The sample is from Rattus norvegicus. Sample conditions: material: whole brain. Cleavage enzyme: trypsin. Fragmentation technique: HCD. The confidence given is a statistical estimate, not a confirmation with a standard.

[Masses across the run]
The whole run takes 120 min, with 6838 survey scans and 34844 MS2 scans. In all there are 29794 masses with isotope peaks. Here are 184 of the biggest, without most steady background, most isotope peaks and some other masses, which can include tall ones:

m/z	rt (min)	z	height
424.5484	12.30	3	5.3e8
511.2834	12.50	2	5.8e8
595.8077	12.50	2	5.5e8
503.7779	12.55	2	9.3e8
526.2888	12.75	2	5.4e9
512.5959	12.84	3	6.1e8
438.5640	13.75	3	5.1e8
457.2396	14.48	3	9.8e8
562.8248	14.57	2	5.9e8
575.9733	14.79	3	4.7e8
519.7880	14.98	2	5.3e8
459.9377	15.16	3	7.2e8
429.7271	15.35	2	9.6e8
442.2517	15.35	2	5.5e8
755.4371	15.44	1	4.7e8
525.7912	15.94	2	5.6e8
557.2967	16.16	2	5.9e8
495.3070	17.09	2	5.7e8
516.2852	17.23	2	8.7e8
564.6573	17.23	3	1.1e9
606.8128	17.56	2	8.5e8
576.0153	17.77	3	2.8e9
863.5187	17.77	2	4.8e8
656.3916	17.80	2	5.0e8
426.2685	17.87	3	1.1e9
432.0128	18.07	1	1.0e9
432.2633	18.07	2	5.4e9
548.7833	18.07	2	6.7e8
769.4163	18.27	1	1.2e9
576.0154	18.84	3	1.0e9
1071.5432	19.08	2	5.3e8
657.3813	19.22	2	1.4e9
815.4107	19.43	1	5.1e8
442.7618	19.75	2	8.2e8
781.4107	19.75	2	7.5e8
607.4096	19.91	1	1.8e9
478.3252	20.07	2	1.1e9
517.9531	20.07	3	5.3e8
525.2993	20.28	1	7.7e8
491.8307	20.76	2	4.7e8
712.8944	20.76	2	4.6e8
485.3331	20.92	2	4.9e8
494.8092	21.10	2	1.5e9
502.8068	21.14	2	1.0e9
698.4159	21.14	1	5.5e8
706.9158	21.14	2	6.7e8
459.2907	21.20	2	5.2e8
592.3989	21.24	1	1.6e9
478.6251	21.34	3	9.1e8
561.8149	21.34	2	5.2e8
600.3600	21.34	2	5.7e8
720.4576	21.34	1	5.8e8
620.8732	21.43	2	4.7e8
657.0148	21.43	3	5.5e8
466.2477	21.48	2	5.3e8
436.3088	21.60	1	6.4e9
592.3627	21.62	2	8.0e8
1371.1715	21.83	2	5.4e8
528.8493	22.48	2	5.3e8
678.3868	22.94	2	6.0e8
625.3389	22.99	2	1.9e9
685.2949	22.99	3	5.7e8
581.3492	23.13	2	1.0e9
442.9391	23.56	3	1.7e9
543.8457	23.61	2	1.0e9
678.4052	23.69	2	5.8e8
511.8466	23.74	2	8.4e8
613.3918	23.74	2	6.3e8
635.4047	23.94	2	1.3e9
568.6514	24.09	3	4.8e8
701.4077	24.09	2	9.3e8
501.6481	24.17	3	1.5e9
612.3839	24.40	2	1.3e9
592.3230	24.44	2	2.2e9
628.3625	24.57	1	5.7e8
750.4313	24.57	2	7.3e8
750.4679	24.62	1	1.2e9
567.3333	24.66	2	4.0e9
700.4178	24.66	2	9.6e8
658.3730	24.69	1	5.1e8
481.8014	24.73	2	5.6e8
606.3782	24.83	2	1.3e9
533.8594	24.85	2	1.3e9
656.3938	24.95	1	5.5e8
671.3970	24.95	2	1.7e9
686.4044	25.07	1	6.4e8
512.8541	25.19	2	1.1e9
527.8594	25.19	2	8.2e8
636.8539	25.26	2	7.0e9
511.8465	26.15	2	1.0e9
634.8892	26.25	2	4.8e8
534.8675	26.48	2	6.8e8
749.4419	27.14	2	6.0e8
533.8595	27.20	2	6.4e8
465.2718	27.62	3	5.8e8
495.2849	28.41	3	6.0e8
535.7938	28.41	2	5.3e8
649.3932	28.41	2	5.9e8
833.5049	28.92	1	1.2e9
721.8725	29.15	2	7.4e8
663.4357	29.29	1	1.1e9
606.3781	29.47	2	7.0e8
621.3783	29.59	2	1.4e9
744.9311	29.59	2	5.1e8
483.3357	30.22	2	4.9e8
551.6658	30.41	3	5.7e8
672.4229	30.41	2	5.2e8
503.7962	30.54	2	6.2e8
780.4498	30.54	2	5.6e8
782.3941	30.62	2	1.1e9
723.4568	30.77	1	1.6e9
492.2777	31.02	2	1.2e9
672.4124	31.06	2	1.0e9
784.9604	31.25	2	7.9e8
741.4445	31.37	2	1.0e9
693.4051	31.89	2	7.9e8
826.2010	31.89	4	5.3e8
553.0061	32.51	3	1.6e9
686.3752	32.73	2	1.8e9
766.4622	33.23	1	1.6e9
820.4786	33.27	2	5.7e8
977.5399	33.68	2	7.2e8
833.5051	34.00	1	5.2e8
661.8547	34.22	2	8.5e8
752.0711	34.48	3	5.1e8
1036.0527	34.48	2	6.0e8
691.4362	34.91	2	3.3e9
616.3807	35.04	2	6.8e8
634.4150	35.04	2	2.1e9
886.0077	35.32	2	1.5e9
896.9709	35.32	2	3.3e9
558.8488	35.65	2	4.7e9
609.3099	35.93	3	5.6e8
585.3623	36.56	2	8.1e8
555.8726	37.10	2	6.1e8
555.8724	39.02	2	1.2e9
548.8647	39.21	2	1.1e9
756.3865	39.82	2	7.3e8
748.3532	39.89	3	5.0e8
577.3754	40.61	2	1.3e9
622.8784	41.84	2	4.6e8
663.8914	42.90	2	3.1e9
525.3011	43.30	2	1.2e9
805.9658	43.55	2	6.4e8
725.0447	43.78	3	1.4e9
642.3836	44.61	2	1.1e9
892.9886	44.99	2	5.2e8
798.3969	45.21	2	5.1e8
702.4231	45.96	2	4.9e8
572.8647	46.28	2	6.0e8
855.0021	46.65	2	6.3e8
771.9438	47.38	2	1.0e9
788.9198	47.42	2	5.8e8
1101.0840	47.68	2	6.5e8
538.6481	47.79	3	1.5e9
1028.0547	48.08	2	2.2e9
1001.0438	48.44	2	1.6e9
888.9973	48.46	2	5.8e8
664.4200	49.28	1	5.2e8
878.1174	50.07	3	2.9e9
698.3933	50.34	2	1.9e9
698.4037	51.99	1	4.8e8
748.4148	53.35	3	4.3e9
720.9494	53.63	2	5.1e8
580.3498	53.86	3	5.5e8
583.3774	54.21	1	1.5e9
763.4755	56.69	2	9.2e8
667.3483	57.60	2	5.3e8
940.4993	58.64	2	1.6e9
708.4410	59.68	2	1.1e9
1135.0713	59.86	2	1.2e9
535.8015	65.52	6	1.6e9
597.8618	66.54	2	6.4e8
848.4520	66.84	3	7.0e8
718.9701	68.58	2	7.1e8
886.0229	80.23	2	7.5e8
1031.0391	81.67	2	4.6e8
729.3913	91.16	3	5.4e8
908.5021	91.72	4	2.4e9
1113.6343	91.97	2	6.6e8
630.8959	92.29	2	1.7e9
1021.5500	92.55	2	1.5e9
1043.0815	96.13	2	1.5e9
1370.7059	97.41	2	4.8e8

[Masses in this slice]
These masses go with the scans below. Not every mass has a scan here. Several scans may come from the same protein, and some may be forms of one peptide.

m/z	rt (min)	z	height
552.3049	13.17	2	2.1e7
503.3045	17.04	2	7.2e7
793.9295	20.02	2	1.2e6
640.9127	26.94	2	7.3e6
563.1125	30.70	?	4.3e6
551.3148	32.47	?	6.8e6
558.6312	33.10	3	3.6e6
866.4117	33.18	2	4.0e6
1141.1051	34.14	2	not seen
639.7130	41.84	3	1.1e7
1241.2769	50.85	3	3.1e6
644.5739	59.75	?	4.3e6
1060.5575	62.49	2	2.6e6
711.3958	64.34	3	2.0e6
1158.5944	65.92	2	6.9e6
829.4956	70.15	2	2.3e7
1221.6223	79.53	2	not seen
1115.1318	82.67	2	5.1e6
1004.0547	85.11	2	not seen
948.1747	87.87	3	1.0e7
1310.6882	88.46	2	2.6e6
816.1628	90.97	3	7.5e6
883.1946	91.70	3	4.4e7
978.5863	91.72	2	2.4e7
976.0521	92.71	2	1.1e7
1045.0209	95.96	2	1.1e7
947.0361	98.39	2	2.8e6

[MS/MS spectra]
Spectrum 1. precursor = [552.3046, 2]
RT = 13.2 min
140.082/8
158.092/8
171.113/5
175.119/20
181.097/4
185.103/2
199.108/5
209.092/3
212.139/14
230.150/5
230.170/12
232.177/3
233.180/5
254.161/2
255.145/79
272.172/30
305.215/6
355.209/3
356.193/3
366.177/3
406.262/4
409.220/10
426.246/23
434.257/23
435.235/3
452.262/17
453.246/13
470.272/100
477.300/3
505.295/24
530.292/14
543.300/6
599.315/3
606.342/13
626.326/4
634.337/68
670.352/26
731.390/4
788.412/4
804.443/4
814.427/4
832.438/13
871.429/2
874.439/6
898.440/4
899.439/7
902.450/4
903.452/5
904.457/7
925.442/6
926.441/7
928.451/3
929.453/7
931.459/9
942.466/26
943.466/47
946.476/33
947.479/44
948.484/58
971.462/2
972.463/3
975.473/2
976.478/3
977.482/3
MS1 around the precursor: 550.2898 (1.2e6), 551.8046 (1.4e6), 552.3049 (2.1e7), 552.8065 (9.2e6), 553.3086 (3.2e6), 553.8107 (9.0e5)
Best match: (tmtpro)-EAEPTPR 99%
Identified fragments: 158.09 is y1-NH3+, 171.11 is internal PT-CO, 175.12 is y1+, 181.10 is internal PT-H2O, 199.11 is internal PT, 254.16 is y2-H2O+, 255.15 is y2-NH3+, 272.17 is y2+, 305.22 is intact tag, 355.21 is y3-H2O+, 356.19 is y3-NH3+, 406.26 is a1+, 434.26 is b1+, 452.26 is y4-H2O+, 453.25 is y4-NH3+, 470.27 is y4+, 477.30 is a2+, 505.30 is b2+, 543.30 is precursor-H2O++, 599.32 is y5+, 606.34 is a3+, 634.34 is b3+, 670.35 is y6+, 731.39 is b4+, 804.44 is a5+, 814.43 is b5-H2O+, 832.44 is b5+

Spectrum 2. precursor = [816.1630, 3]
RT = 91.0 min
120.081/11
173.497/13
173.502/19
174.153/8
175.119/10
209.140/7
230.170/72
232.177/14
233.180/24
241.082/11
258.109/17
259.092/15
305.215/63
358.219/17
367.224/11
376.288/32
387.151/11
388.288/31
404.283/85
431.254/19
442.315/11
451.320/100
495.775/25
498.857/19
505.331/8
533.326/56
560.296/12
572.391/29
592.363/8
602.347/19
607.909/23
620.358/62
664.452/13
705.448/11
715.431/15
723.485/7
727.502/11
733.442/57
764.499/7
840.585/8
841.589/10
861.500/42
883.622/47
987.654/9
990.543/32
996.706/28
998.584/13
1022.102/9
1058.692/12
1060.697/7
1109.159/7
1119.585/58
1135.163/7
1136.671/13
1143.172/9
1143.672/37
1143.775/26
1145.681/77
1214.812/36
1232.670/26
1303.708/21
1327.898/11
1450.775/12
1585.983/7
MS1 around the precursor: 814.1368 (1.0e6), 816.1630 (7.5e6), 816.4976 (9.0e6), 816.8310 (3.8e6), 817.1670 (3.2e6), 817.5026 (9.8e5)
Best match: (tmtpro)-VESLQEEIAFLK(tmtpro)K(tmtpro) 99%
Identified fragments: 120.08 is Imm-F, 241.08 is internal EE-H2O, 258.11 is internal QE, 259.09 is internal EE, 305.22 is intact tag, 376.29 is a1+, 387.15 is internal QEE, 404.28 is b1+, 442.32 is y2++, 451.32 is y1+, 498.86 is y3++, 505.33 is a2+, 533.33 is b2+, 572.39 is y4++, 592.36 is a3+, 602.35 is b3-H2O+, 607.91 is y5++, 620.36 is b3+, 664.45 is y6++, 705.45 is a4+, 715.43 is b4-H2O+, 733.44 is b4+, 764.50 is internal AFLK(tmtpro), 861.50 is b5+, 883.62 is y2+, 990.54 is b6+, 996.71 is y3+, 998.58 is b12++, 1022.10 is y12++, 1119.59 is b7+, 1143.78 is y4+, 1214.81 is y5+, 1232.67 is b8+, 1303.71 is b9+, 1327.90 is y6+, 1450.78 is b10+, 1585.98 is y8+

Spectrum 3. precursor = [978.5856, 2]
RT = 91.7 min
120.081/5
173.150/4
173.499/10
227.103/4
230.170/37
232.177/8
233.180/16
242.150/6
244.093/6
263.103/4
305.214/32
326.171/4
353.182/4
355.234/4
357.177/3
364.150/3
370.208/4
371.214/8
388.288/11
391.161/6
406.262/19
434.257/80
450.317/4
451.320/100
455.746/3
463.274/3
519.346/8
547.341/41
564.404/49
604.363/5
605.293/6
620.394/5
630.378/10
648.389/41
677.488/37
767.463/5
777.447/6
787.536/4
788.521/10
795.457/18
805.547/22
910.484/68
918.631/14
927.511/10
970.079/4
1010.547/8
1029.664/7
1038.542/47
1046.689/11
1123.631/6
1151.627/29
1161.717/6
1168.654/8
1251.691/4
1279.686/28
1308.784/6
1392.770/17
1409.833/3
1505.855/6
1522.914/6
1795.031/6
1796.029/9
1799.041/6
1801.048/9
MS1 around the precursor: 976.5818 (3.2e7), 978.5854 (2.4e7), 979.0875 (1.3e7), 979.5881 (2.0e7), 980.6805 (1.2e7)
Best match: (tmtpro)-ELTFDQLQLLK(tmtpro) 99%
Identified fragments: 120.08 is Imm-F, 242.15 is internal QL, 244.09 is internal DQ, 263.10 is internal FD, 305.21 is intact tag, 355.23 is internal LQL, 357.18 is internal DQL, 364.15 is internal TFD, 370.21 is internal QLQ, 391.16 is internal FDQ, 406.26 is a1+, 434.26 is b1+, 451.32 is y1+, 519.35 is a2+, 547.34 is b2+, 564.40 is y2+, 620.39 is a3+, 630.38 is b3-H2O+, 648.39 is b3+, 677.49 is y3+, 767.46 is a4+, 777.45 is b4-H2O+, 787.54 is y4-H2O+, 788.52 is y4-NH3+, 795.46 is b4+, 805.55 is y4+, 910.48 is b5+, 918.63 is y5+, 970.08 is precursor-NH3++, 1010.55 is a6+, 1029.66 is y6-NH3+, 1038.54 is b6+, 1046.69 is y6+, 1123.63 is a7+, 1151.63 is b7+, 1161.72 is y7+, 1251.69 is a8+, 1279.69 is b8+, 1308.78 is y8+, 1392.77 is b9+, 1409.83 is y9+, 1505.86 is b10+, 1522.91 is y10+

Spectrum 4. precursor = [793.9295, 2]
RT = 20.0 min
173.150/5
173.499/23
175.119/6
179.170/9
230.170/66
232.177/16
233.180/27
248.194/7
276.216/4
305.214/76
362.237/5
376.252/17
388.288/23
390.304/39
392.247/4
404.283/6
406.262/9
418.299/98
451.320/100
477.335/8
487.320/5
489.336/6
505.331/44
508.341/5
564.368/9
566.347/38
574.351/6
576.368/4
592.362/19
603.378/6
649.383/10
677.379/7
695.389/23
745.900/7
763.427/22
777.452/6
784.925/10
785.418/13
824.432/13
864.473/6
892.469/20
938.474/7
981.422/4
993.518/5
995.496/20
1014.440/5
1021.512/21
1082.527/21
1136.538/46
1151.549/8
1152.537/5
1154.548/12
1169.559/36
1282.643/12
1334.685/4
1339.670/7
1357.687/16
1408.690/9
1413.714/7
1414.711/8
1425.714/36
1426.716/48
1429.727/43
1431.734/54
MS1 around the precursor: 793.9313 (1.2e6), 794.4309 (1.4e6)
Best match: (tmtpro)-LSSGNEEDK(tmtpro) 99%
Identified fragments: 305.21 is intact tag, 390.30 is a1+, 418.30 is b1+, 451.32 is y1+, 477.34 is a2+, 487.32 is b2-H2O+, 505.33 is b2+, 564.37 is a3+, 566.35 is y2+, 574.35 is b3-H2O+, 592.36 is b3+, 649.38 is b4+, 677.38 is y3-H2O+, 695.39 is y3+, 763.43 is b5+, 784.93 is precursor-H2O++, 785.42 is precursor-NH3++, 824.43 is y4+, 864.47 is a6+, 892.47 is b6+, 938.47 is y5+, 993.52 is a7+, 995.50 is y6+, 1021.51 is b7+, 1082.53 is y7+, 1136.54 is b8+, 1151.55 is y8-H2O+, 1152.54 is y8-NH3+, 1169.56 is y8+

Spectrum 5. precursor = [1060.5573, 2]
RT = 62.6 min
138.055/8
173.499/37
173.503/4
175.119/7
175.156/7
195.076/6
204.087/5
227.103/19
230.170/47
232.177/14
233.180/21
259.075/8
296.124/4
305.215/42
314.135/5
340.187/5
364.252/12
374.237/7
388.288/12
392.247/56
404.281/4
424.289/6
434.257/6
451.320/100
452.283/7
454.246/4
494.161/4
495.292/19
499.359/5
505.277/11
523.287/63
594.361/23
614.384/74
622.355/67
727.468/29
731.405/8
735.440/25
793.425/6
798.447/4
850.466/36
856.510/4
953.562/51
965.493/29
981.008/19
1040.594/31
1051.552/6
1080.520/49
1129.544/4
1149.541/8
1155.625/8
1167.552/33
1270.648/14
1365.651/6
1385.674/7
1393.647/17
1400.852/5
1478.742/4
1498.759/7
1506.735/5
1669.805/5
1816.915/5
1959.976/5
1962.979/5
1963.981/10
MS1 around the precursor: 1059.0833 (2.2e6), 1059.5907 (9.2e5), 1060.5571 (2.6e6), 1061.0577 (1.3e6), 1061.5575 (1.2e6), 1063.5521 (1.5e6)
Best match: (tmtpro)-SMVLDDDSPEIYK(tmtpro) 99%
Identified fragments: 227.10 is internal PE, 296.12 is internal SPE-H2O, 305.22 is intact tag, 314.14 is internal SPE, 340.19 is internal PEI, 364.25 is a1+, 392.25 is b1+, 451.32 is y1+, 495.29 is a2+, 505.28 is b2-H2O+, 523.29 is b2+, 594.36 is a3+, 614.38 is y2+, 622.36 is b3+, 727.47 is y3+, 735.44 is b4+, 850.47 is b5+, 856.51 is y4+, 953.56 is y5+, 965.49 is b6+, 1040.59 is y6+, 1051.55 is precursor-H2O++, 1080.52 is b7+, 1149.54 is b8-H2O+, 1155.63 is y7+, 1167.55 is b8+, 1270.65 is y8+, 1365.65 is a10+, 1385.67 is y9+, 1393.65 is b10+, 1478.74 is a11+, 1498.76 is y10+, 1506.74 is b11+, 1669.81 is b12+

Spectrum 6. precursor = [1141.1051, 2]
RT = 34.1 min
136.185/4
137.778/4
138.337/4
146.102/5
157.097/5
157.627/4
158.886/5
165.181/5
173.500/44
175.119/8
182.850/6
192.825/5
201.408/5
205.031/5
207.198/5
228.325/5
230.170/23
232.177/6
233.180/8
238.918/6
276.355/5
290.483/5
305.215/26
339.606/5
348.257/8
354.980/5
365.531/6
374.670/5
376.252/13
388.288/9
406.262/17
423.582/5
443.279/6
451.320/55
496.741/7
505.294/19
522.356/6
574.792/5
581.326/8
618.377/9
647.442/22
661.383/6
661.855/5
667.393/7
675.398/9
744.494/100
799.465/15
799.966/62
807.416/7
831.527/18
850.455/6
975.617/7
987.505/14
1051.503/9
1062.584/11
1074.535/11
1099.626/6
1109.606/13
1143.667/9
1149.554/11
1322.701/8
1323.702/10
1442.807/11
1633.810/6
Best match: (tmtpro)-AELGM(ox)NDSPSQSPPVK(tmtpro) 99%
Identified fragments: 305.22 is intact tag, 348.26 is a1+, 376.25 is b1+, 451.32 is y1+, 505.29 is b2+, 618.38 is b3+, 647.44 is y3+, 675.40 is b4+, 744.49 is y4+, 831.53 is y5+, 987.51 is b7-CH4SO+, 1051.50 is b7+, 1074.54 is b8-CH4SO+, 1143.67 is y8+

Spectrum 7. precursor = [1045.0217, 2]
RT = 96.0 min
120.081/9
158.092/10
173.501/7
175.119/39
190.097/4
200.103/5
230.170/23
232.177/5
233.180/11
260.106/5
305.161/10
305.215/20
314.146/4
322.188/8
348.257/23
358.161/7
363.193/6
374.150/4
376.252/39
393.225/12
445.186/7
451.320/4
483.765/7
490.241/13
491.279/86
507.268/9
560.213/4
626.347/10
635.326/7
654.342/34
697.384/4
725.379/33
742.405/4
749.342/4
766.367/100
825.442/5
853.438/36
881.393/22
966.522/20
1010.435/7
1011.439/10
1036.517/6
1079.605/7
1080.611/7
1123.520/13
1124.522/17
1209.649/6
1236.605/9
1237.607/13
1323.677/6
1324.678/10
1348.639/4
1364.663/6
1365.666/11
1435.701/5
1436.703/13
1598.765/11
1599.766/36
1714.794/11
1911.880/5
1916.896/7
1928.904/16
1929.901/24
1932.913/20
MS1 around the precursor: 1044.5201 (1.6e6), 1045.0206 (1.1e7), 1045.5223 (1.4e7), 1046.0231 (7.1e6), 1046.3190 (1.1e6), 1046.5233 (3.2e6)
Best match: (tmtpro)-ADYAQLLEDMQNAFR 99%
Identified fragments: 120.08 is Imm-F, 158.09 is y1-NH3+, 175.12 is y1+, 200.10 is internal AQ, 260.11 is internal MQ, 305.16 is y2-NH3+, 305.22 is intact tag, 314.15 is internal QNA, 322.19 is y2+, 348.26 is a1+, 358.16 is internal LED, 374.15 is internal MQN, 376.25 is b1+, 393.23 is y3+, 445.19 is internal MQNA, 490.24 is y4-NH3+, 491.28 is b2+, 507.27 is y4+, 626.35 is a3+, 635.33 is y5+, 654.34 is b3+, 697.38 is a4+, 725.38 is b4+, 749.34 is y6-NH3+, 766.37 is y6+, 825.44 is a5+, 853.44 is b5+, 881.39 is y7+, 966.52 is b6+, 1010.44 is y8+, 1036.52 is precursor-NH3++, 1079.61 is b7+, 1080.61 is b7+ 13C, 1123.52 is y9+, 1124.52 is y9+ 13C, 1236.61 is y10+, 1237.61 is y10+ 13C, 1323.68 is b9+, 1324.68 is b9+ 13C, 1364.66 is y11+, 1435.70 is y12+, 1436.70 is b10-H2O+, 1598.77 is y13+

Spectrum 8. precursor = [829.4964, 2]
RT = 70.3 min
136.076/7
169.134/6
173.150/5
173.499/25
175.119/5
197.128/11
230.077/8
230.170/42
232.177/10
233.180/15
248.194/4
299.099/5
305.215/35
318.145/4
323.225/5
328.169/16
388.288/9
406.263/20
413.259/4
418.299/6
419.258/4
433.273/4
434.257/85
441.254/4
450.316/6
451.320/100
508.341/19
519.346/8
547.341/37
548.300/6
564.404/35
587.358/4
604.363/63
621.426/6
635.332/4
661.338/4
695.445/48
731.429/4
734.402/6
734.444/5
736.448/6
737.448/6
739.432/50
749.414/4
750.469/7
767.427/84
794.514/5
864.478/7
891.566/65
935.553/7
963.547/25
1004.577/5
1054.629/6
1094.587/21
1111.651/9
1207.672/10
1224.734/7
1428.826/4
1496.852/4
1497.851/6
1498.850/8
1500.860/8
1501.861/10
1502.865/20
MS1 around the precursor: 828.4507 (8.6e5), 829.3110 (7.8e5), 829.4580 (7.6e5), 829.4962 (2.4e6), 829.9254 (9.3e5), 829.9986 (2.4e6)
Best match: (tmtpro)-EIGYPVMIK(tmtpro) 99%
Identified fragments: 136.08 is Imm-Y, 169.13 is internal PV-CO, 197.13 is internal PV, 305.22 is intact tag, 318.15 is internal GYP, 328.17 is internal PVM, 406.26 is a1+, 434.26 is b1+, 441.25 is internal PVMI, 451.32 is y1+, 519.35 is a2+, 547.34 is b2+, 564.40 is y2+, 604.36 is b3+, 695.45 is y3+, 739.43 is a4+, 749.41 is b4-H2O+, 767.43 is b4+, 794.51 is y4+, 864.48 is b5+, 891.57 is y5+, 935.55 is a6+, 963.55 is b6+, 1054.63 is y6+, 1094.59 is b7+, 1111.65 is y7+, 1207.67 is b8+, 1224.73 is y8+

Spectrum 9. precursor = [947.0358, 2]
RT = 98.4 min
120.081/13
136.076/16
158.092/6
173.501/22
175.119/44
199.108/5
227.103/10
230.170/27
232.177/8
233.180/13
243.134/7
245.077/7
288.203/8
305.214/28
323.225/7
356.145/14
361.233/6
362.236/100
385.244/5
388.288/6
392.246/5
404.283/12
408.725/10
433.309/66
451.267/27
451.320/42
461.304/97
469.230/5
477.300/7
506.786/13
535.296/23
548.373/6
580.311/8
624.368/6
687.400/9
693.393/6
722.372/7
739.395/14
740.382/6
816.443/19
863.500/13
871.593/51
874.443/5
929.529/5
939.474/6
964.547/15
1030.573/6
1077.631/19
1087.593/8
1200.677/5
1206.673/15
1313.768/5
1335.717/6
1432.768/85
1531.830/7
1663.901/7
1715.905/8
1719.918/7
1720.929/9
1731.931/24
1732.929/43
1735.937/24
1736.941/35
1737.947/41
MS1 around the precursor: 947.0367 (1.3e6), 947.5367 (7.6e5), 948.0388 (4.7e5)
Best match: (tmtpro)-GVPEELTGLLEYLR 99%
Identified fragments: 136.08 is Imm-Y, 158.09 is y1-NH3+, 175.12 is y1+, 199.11 is internal PE-CO, 227.10 is internal PE, 243.13 is internal EL, 288.20 is y2+, 305.21 is intact tag, 356.15 is internal PEE, 362.24 is b1+, 385.24 is internal LTGL, 433.31 is a2+, 451.27 is y3+, 461.30 is b2+, 469.23 is internal PEEL, 580.31 is y4+, 687.40 is b4+, 693.39 is y5+, 816.44 is b5+, 863.50 is y7+, 929.53 is b6+, 964.55 is y8+, 1030.57 is b7+, 1077.63 is y9+, 1087.59 is b8+, 1200.68 is b9+, 1206.67 is y10+, 1313.77 is b10+, 1335.72 is y11+, 1432.77 is y12+, 1531.83 is y13+

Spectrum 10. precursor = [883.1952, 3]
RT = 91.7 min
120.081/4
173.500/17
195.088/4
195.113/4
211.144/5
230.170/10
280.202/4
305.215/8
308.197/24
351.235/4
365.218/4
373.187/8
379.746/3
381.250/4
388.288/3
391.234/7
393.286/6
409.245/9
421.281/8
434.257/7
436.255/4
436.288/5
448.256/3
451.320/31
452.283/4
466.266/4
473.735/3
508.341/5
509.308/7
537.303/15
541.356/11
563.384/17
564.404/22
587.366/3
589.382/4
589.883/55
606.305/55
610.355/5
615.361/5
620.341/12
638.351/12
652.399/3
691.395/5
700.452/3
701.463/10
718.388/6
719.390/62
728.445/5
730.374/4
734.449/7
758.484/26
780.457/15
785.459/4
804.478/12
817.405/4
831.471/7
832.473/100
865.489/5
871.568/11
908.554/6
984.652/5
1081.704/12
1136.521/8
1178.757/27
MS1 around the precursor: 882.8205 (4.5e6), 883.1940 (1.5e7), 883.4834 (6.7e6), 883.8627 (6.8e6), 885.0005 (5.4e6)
Best match: (tmtpro)-EGDIIPPLTGATPPLIGHLK(tmtpro) 99%
Identified fragments: 195.09 is internal GH, 195.11 is internal PP, 211.14 is internal IP, 305.22 is intact tag, 308.20 is internal IPP, 351.24 is y3++, 379.75 is y4++, 381.25 is internal PLIG, 409.25 is internal PPLT, 421.28 is internal IIPP, 434.26 is b1+, 436.29 is y5++, 451.32 is y1+, 466.27 is internal PPLTG, 537.30 is internal PPLTGA, 541.36 is y7++, 564.40 is y2+, 589.88 is y8++, 606.31 is b3+, 615.36 is internal PPLIGH, 691.40 is a4+, 701.46 is y3+, 719.39 is b4+, 758.48 is y4+, 804.48 is a5+, 832.47 is b5+, 871.57 is y5+, 908.55 is y15++, 984.65 is y6+, 1081.70 is y7+, 1178.76 is y8+

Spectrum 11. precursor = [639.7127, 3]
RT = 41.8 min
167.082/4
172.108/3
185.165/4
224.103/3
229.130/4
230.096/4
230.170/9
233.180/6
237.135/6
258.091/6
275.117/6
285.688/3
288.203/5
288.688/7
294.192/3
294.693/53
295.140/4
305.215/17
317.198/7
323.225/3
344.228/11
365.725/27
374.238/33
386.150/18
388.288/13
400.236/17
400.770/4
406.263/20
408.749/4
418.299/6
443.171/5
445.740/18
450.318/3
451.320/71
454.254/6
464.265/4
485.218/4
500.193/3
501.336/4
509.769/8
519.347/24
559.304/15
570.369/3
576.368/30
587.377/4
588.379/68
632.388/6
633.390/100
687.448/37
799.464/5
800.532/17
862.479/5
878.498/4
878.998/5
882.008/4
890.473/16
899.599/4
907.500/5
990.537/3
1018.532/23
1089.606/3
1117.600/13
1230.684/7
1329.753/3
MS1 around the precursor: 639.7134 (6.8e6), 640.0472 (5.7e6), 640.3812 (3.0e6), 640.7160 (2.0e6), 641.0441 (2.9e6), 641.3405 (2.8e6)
Best match: (tmtpro)-TIGGPC(cam)QVIVHK(tmtpro) 99%
Identified fragments: 230.10 is internal PC(cam)-CO, 237.14 is internal VH, 258.09 is internal PC(cam), 294.69 is y2++, 305.22 is intact tag, 344.23 is y3++, 386.15 is internal PC(cam)Q, 400.77 is y4++, 406.26 is b1+, 443.17 is internal GPC(cam)Q, 451.32 is y1+, 485.22 is internal PC(cam)QV, 501.34 is b2-H2O+, 519.35 is b2+, 570.37 is y2-H2O+, 576.37 is b3+, 588.38 is y2+, 633.39 is b4+, 687.45 is y3+, 800.53 is y4+, 862.48 is a6+, 890.47 is b6+, 899.60 is y5+, 990.54 is a7+, 1018.53 is b7+, 1089.61 is a8+, 1117.60 is b8+, 1230.68 is b9+, 1329.75 is b10+

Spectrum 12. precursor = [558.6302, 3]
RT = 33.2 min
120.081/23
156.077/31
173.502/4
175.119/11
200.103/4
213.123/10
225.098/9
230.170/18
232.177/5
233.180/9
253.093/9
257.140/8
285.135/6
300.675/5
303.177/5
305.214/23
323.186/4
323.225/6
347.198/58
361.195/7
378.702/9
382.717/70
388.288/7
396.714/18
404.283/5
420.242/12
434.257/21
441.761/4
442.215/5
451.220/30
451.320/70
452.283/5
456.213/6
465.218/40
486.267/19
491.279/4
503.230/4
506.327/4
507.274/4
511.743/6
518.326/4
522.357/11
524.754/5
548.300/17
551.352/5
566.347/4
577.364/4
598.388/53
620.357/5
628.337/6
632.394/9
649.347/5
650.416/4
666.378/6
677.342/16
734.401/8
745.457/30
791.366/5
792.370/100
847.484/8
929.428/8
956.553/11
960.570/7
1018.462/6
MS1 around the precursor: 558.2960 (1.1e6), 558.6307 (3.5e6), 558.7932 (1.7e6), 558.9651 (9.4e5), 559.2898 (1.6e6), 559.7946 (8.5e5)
Best match: (tmtpro)-ENEDHFFK(tmtpro) 99%
Identified fragments: 120.08 is Imm-F, 225.10 is internal DH-CO, 253.09 is internal DH, 257.14 is internal HF-CO, 285.14 is internal HF, 305.21 is intact tag, 434.26 is b1+, 441.76 is y4++, 451.32 is y1+, 456.21 is b5-H2O++, 465.22 is b5++, 548.30 is b2+, 598.39 is y2+, 649.35 is a3+, 677.34 is b3+, 745.46 is y3+, 792.37 is b4+, 929.43 is b5+

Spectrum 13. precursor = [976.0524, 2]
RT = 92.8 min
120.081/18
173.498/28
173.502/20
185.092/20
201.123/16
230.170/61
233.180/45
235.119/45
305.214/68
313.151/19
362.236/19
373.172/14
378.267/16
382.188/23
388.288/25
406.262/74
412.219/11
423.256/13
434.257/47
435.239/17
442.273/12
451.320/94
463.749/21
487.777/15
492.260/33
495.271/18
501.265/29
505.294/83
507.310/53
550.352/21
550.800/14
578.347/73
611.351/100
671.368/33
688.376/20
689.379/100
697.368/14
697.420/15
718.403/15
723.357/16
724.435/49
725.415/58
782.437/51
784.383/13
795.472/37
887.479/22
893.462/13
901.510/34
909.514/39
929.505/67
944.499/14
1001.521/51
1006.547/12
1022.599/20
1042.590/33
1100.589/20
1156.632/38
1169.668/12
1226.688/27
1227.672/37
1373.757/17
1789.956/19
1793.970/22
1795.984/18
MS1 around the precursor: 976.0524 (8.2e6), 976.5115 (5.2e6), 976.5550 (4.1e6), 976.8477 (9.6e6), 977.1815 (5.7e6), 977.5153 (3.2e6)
Best match: (tmtpro)-TTAFGFLNALC(cam)K(tmtpro) 99%
Identified fragments: 120.08 is Imm-F, 305.21 is intact tag, 378.27 is a1+, 406.26 is b1+, 451.32 is y1+, 507.31 is b2+, 550.35 is a3+, 578.35 is b3+, 611.35 is y2+, 697.42 is a4+, 724.44 is y3+, 725.42 is b4+, 782.44 is b5+, 795.47 is y4+, 901.51 is a6+, 909.51 is y5+, 929.51 is b6+, 1022.60 is y6+, 1042.59 is b7+, 1156.63 is b8+, 1169.67 is y7+, 1226.69 is y8+, 1227.67 is b9+, 1373.76 is y9+

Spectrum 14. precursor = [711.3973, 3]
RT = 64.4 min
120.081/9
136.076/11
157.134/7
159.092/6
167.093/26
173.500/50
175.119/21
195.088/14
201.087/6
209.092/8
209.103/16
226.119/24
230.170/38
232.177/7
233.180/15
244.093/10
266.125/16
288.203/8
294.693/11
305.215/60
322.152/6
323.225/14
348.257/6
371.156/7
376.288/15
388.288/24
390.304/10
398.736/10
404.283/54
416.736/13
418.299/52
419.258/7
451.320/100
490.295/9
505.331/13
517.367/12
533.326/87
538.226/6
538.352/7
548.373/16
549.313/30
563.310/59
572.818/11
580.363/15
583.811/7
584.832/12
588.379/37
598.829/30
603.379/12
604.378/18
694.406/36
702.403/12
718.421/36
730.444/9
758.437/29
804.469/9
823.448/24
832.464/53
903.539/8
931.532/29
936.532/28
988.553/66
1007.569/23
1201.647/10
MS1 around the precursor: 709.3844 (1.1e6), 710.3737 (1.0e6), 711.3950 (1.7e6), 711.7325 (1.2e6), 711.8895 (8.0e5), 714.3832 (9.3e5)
Best match: (tmtpro)-LWNNVGHALENEK(tmtpro) 99%
Identified fragments: 159.09 is Imm-W, 167.09 is internal GH-CO, 195.09 is internal GH, 209.10 is internal HA, 244.09 is internal EN, 266.13 is internal GHA, 305.22 is intact tag, 390.30 is a1+, 418.30 is b1+, 451.32 is y1+, 563.31 is b7++, 572.82 is y7++, 580.36 is y2+, 598.83 is b8++, 604.38 is b2+, 694.41 is y3+, 718.42 is b3+, 804.47 is a4+, 823.45 is y4+, 832.46 is b4+, 903.54 is a5+, 931.53 is b5+, 936.53 is y5+, 988.55 is b6+, 1007.57 is y6+, 1201.65 is y8+

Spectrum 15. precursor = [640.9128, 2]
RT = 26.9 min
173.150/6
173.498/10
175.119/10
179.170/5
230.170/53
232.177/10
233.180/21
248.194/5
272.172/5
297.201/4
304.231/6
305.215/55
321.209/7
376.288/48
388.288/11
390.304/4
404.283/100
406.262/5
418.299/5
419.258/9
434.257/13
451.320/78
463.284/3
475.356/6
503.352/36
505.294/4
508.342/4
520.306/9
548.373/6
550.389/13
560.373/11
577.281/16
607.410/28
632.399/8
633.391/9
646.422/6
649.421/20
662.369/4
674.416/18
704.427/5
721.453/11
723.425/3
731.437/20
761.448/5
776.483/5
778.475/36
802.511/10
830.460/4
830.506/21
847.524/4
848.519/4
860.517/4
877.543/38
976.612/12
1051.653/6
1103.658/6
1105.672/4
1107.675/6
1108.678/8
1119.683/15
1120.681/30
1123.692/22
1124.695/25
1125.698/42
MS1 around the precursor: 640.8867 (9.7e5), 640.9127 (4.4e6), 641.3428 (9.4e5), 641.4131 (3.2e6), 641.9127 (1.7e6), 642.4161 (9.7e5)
Best match: (tmtpro)-VVGNGVK(tmtpro) 99%
Identified fragments: 305.22 is intact tag, 376.29 is a1+, 404.28 is b1+, 451.32 is y1+, 475.36 is a2+, 503.35 is b2+, 550.39 is y2+, 560.37 is b3+, 607.41 is y3+, 632.40 is precursor-NH3++, 646.42 is a4+, 674.42 is b4+, 704.43 is y4-NH3+, 721.45 is y4+, 731.44 is b5+, 761.45 is y5-NH3+, 778.48 is y5+, 802.51 is a6+, 830.51 is b6+, 860.52 is y6-NH3+, 877.54 is y6+

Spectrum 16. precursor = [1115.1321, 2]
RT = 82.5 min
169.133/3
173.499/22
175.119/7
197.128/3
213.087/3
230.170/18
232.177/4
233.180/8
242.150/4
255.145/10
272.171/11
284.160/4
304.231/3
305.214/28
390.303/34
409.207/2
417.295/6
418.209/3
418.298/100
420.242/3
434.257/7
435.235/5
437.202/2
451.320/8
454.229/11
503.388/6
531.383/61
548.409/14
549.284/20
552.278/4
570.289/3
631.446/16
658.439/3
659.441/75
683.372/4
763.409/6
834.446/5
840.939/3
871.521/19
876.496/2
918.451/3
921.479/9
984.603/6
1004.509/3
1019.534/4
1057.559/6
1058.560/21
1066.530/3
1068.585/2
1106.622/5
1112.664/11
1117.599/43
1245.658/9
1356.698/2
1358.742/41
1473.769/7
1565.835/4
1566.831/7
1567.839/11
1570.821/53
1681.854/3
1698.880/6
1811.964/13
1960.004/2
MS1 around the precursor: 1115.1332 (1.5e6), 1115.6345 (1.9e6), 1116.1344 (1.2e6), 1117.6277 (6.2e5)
Best match: (tmtpro)-LLQPDLQPVSASQLYPR 99%
Identified fragments: 169.13 is internal PV-CO, 175.12 is y1+, 197.13 is internal PV, 213.09 is internal PD, 242.15 is internal LQ, 255.15 is y2-NH3+, 272.17 is y2+, 284.16 is internal PVS, 305.21 is intact tag, 390.30 is a1+, 418.21 is y3-NH3+, 418.30 is b1+, 435.24 is y3+, 454.23 is internal LQPD, 503.39 is a2+, 531.38 is b2+, 570.29 is internal PVSASQ, 631.45 is a3+, 659.44 is b3+, 763.41 is y6+, 834.45 is y7+, 840.94 is y15-H2O++, 871.52 is b5+, 921.48 is y8+, 984.60 is b6+, 1106.62 is precursor-NH3++, 1112.66 is b7+, 1117.60 is y10+, 1245.66 is y11+, 1358.74 is y12+, 1473.77 is y13+, 1570.82 is y14+, 1681.85 is y15-NH3+, 1698.88 is y15+, 1811.96 is y16+

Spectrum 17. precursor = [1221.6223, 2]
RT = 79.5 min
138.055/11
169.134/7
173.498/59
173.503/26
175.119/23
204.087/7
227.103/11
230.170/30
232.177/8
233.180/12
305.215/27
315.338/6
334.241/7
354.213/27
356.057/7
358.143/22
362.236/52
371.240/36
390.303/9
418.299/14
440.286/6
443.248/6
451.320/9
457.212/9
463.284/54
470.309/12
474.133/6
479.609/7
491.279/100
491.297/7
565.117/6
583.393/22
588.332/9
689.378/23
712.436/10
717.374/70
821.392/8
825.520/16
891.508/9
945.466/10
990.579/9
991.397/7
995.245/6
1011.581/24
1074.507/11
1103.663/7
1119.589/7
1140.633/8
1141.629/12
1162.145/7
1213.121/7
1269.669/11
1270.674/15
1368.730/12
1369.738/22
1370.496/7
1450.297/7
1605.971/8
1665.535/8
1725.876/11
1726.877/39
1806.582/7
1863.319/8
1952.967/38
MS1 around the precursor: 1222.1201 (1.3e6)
Best match: (tmtpro)-GEPEPMEVEEGELEIVPVR 99%
Identified fragments: 175.12 is y1+, 227.10 is internal EP, 305.22 is intact tag, 334.24 is a1+, 354.21 is y3-NH3+, 358.14 is internal EPM, 362.24 is b1+, 371.24 is y3+, 457.21 is internal PMEV, 463.28 is a2+, 470.31 is y4+, 491.28 is b2+, 583.39 is y5+, 588.33 is b3+, 689.38 is a4+, 712.44 is y6+, 717.37 is b4+, 825.52 is y7+, 945.47 is b6+, 1011.58 is y9+, 1074.51 is b7+, 1140.63 is y10+, 1213.12 is precursor-NH3++, 1269.67 is y11+, 1270.67 is y11+ 13C, 1368.73 is y12+, 1725.88 is y15+

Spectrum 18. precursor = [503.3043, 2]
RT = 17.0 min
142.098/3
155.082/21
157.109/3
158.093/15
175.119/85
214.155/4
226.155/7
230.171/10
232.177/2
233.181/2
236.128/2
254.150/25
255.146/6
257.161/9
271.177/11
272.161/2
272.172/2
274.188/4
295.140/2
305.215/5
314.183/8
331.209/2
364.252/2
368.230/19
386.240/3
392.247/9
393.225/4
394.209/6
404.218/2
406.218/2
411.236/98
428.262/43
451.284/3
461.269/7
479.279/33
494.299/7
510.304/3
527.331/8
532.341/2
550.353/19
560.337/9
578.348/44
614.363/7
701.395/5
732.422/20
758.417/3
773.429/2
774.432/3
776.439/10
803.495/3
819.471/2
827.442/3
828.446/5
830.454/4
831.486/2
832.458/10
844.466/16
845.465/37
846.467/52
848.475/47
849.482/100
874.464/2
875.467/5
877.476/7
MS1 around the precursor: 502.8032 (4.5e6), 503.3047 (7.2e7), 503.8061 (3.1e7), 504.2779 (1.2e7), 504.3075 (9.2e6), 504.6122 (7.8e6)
Best match: (tmtpro)-SSVPGVR 99%
Identified fragments: 155.08 is internal PG, 157.11 is y1-H2O+, 158.09 is y1-NH3+, 175.12 is y1+, 254.15 is internal VPG, 257.16 is y2-NH3+, 274.19 is y2+, 305.22 is intact tag, 314.18 is y3-NH3+, 331.21 is y3+, 364.25 is a1+, 392.25 is b1+, 411.24 is y4-NH3+, 428.26 is y4+, 451.28 is a2+, 461.27 is b2-H2O+, 479.28 is b2+, 494.30 is precursor-H2O++, 510.30 is y5-NH3+, 527.33 is y5+, 550.35 is a3+, 560.34 is b3-H2O+, 578.35 is b3+, 614.36 is y6+, 732.42 is b5+, 803.50 is a6+, 831.49 is b6+

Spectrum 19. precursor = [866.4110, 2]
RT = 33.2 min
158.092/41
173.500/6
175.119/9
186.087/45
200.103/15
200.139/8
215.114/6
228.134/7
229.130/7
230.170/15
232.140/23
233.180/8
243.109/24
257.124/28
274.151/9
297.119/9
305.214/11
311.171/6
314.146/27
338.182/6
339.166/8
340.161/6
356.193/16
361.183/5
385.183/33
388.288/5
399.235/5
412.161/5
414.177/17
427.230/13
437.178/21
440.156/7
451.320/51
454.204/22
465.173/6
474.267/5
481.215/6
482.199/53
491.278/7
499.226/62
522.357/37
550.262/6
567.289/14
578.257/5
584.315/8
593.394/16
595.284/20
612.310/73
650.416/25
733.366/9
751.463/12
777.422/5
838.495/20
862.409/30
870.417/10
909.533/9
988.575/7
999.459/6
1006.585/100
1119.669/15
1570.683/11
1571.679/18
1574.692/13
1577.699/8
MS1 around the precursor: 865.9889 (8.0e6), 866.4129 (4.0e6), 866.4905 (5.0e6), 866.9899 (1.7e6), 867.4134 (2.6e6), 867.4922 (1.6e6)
Best match: (tmtpro)-GETYDEC(cam)VLEGR 90%
Identified fragments: 158.09 is y1-NH3+, 175.12 is y1+, 215.11 is y2-NH3+, 232.14 is y2+, 305.21 is intact tag, 361.18 is y3+, 474.27 is y4+, 491.28 is b2+, 733.37 is y6+, 862.41 is y7+, 870.42 is b5+, 999.46 is b6+

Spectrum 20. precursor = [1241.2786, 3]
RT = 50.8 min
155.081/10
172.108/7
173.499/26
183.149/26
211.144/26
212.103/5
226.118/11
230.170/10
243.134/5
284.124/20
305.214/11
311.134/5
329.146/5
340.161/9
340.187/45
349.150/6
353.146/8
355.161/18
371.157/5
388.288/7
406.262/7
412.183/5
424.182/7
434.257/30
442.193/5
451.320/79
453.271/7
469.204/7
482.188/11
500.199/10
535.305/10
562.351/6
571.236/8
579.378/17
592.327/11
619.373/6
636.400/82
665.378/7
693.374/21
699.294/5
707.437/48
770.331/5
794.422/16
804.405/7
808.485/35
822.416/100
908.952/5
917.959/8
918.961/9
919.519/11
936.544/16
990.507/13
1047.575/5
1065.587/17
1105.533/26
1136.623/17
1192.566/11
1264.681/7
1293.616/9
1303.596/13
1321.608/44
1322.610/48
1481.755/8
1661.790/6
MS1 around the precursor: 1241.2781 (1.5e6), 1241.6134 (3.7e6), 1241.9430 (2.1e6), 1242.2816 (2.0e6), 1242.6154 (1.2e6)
Best match: (tmtpro)-ETGTEPADSEPLELGGPGAESEQAEQTAGQK(tmtpro) 99%
Identified fragments: 155.08 is internal GP, 183.15 is internal PL-CO, 211.14 is internal PL, 212.10 is internal GGP, 226.12 is internal PGA, 243.13 is internal LE, 284.12 is internal PAD, 305.21 is intact tag, 311.13 is internal EQA-H2O, 329.15 is internal EQA, 340.19 is internal EPL, 355.16 is internal PGAE, 371.16 is internal PADS, 406.26 is a1+, 434.26 is b1+, 442.19 is internal PGAES, 451.32 is y1+, 453.27 is internal PLEL, 500.20 is internal PADSE, 535.31 is b2+, 562.35 is y2-NH3+, 571.24 is internal PGAESE, 579.38 is y2+, 592.33 is b3+, 619.37 is y3-NH3+, 636.40 is y3+, 665.38 is a4+, 693.37 is b4+, 707.44 is y4+, 794.42 is a5+, 804.41 is b5-H2O+, 808.49 is y5+, 822.42 is b5+, 908.95 is y15-H2O++, 917.96 is y15++, 919.52 is y6-NH3+, 936.54 is y6+, 990.51 is b7+, 1047.58 is y7-H2O+, 1065.59 is y7+, 1105.53 is b8+, 1136.62 is y8+, 1192.57 is b9+, 1264.68 is y9+, 1293.62 is a10+, 1303.60 is b10-H2O+, 1321.61 is b10+, 1322.61 is b10+ 13C

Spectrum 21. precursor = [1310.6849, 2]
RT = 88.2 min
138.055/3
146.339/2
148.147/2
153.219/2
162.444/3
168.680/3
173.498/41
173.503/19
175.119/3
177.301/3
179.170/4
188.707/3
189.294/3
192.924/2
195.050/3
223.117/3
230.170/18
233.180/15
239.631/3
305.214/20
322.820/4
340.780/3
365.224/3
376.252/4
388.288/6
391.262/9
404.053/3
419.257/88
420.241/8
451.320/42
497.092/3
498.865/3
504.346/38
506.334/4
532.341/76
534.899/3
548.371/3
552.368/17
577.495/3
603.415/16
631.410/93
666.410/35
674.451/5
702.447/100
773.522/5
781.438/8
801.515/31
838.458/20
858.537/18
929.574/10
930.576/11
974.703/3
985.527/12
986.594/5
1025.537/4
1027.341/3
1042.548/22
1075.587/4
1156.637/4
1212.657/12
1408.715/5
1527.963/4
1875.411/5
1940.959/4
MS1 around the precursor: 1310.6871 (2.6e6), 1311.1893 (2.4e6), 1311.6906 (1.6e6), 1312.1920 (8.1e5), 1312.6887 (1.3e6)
Best match: (tmtpro)-NIVAVGAGFC(cam)DGLGFGDNTK(tmtpro) 99%
Identified fragments: 305.21 is intact tag, 391.26 is a1+, 419.26 is b1+, 451.32 is y1+, 504.35 is a2+, 532.34 is b2+, 552.37 is y2+, 603.42 is a3+, 631.41 is b3+, 666.41 is y3+, 674.45 is a4+, 702.45 is b4+, 773.52 is a5+, 781.44 is y4+, 801.52 is b5+, 838.46 is y5+, 858.54 is b6+, 929.57 is b7+, 930.58 is b7+ 13C, 985.53 is y6+, 986.59 is b8+, 1042.55 is y7+, 1212.66 is y9+, 1408.72 is b11+

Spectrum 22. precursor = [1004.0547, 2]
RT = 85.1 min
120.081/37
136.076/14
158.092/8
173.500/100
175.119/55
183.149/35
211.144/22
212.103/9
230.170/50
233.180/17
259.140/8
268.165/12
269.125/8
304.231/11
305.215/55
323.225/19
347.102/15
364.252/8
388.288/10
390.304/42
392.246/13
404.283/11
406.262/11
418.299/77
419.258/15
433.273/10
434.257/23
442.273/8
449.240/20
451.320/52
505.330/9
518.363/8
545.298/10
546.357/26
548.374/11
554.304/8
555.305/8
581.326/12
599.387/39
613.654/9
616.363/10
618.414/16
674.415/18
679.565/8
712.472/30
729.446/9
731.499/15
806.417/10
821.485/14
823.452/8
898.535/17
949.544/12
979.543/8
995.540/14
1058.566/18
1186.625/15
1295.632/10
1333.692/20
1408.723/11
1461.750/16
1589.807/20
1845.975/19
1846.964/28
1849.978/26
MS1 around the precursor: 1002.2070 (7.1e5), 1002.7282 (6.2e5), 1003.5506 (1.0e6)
Best match: (tmtpro)-LQQFQC(cam)GELPLLTR 99%
Identified fragments: 120.08 is Imm-F, 158.09 is y1-NH3+, 175.12 is y1+, 183.15 is internal LP-CO, 211.14 is internal LP, 259.14 is y2-NH3+, 305.22 is intact tag, 347.10 is internal C(cam)GE, 390.30 is a1+, 418.30 is b1+, 518.36 is a2+, 546.36 is b2+, 599.39 is y5+, 674.42 is b3+, 712.47 is y6+, 821.49 is b4+, 898.54 is y8+, 949.54 is b5+, 995.54 is precursor-NH3++, 1058.57 is y9+, 1186.63 is y10+, 1295.63 is b8+, 1333.69 is y11+, 1408.72 is b9+, 1461.75 is y12+, 1589.81 is y13+

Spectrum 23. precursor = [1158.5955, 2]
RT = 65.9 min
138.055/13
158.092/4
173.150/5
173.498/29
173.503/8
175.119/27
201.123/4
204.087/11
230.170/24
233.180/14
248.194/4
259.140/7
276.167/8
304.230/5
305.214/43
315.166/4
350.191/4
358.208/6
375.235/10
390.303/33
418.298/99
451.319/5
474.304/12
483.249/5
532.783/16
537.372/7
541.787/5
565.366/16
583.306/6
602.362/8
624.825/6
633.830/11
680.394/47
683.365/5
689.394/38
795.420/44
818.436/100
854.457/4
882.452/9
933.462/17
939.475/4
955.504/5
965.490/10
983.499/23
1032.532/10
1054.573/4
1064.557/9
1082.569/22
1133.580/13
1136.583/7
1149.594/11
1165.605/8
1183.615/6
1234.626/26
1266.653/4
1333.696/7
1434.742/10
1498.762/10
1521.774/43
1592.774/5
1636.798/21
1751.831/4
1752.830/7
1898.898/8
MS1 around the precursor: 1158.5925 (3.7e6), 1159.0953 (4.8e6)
Best match: (tmtpro)-LFDDSTVTTVDESQVVTR 99%
Identified fragments: 158.09 is y1-NH3+, 175.12 is y1+, 201.12 is internal TV, 259.14 is y2-NH3+, 276.17 is y2+, 305.21 is intact tag, 315.17 is internal SQV, 358.21 is y3-NH3+, 375.24 is y3+, 390.30 is a1+, 418.30 is b1+, 474.30 is y4+, 537.37 is a2+, 565.37 is b2+, 602.36 is y5+, 680.39 is b3+, 689.39 is y6+, 795.42 is b4+, 818.44 is y7+, 854.46 is a5+, 882.45 is b5+, 933.46 is y8+, 955.50 is a6+, 965.49 is b6-H2O+, 983.50 is b6+, 1032.53 is y9+, 1054.57 is a7+, 1064.56 is b7-H2O+, 1082.57 is b7+, 1133.58 is y10+, 1149.59 is precursor-H2O++, 1165.61 is b8-H2O+, 1183.62 is b8+, 1234.63 is y11+, 1266.65 is b9-H2O+, 1333.70 is y12+, 1434.74 is y13+, 1498.76 is b11+, 1521.77 is y14+, 1636.80 is y15+, 1751.83 is y16+, 1752.83 is y16+ 13C, 1898.90 is y17+

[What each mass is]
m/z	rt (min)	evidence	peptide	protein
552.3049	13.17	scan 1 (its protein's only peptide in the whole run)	(tmtpro)-EAEPTPR	Usp39 (rests on one peptide)
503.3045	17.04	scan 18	(tmtpro)-SSVPGVR	Vim
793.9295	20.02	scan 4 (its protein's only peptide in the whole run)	(tmtpro)-LSSGNEEDK(tmtpro)	Chordc1 (rests on one peptide)
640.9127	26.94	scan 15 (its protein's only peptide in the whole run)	(tmtpro)-VVGNGVK(tmtpro)	Gpc5 (rests on one peptide)
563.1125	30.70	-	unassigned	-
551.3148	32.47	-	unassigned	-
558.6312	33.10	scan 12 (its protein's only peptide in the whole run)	(tmtpro)-ENEDHFFK(tmtpro)	Fam118a (rests on one peptide)
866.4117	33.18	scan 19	(tmtpro)-GETYDEC(cam)VLEGR	Igf2r
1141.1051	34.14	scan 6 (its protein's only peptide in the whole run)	(tmtpro)-AELGM(ox)NDSPSQSPPVK(tmtpro)	Acss2 (rests on one peptide)
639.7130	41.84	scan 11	(tmtpro)-TIGGPC(cam)QVIVHK(tmtpro)	Gpcpd1
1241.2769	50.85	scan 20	(tmtpro)-ETGTEPADSEPLELGGPGAESEQAEQTAGQK(tmtpro)	Hyou1
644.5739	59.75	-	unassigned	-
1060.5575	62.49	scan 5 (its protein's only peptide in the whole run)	(tmtpro)-SMVLDDDSPEIYK(tmtpro)	Nexn (rests on one peptide)
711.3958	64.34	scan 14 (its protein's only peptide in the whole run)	(tmtpro)-LWNNVGHALENEK(tmtpro)	Tmtc3 (rests on one peptide)
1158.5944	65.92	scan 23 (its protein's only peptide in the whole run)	(tmtpro)-LFDDSTVTTVDESQVVTR	Usp19 (rests on one peptide)
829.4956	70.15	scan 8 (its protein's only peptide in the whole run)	(tmtpro)-EIGYPVMIK(tmtpro)	Pcca (rests on one peptide)
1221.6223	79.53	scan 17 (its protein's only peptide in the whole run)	(tmtpro)-GEPEPMEVEEGELEIVPVR	Ncbp3 (rests on one peptide)
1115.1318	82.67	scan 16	(tmtpro)-LLQPDLQPVSASQLYPR	Dctn4
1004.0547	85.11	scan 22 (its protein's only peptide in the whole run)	(tmtpro)-LQQFQC(cam)GELPLLTR	Ctc1 (rests on one peptide)
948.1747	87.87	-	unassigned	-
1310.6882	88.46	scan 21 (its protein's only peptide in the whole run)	(tmtpro)-NIVAVGAGFC(cam)DGLGFGDNTK(tmtpro)	Gpd1 (rests on one peptide)
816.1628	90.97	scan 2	(tmtpro)-VESLQEEIAFLK(tmtpro)K(tmtpro)	Vim
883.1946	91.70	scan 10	(tmtpro)-EGDIIPPLTGATPPLIGHLK(tmtpro)	Tp53bp1
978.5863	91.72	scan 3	(tmtpro)-ELTFDQLQLLK(tmtpro)	Gpcpd1
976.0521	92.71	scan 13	(tmtpro)-TTAFGFLNALC(cam)K(tmtpro)	Sv2a
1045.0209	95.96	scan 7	(tmtpro)-ADYAQLLEDMQNAFR	Atp6v1a
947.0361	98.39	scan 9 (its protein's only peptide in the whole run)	(tmtpro)-GVPEELTGLLEYLR	Trpv2 (rests on one peptide)

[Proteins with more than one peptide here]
- Scans 2 and 18: 2 peptides of Vimentin (Vim, A0ABK0LDF7). These scans cover residues 105-111 and 257-269 of its 499 residues.
- Scans 3 and 11: 2 peptides of Glycerophosphocholine phosphodiesterase GPCPD1 (Gpcpd1, Q80VJ4). These scans cover residues 76-87 and 399-409 of its 672 residues.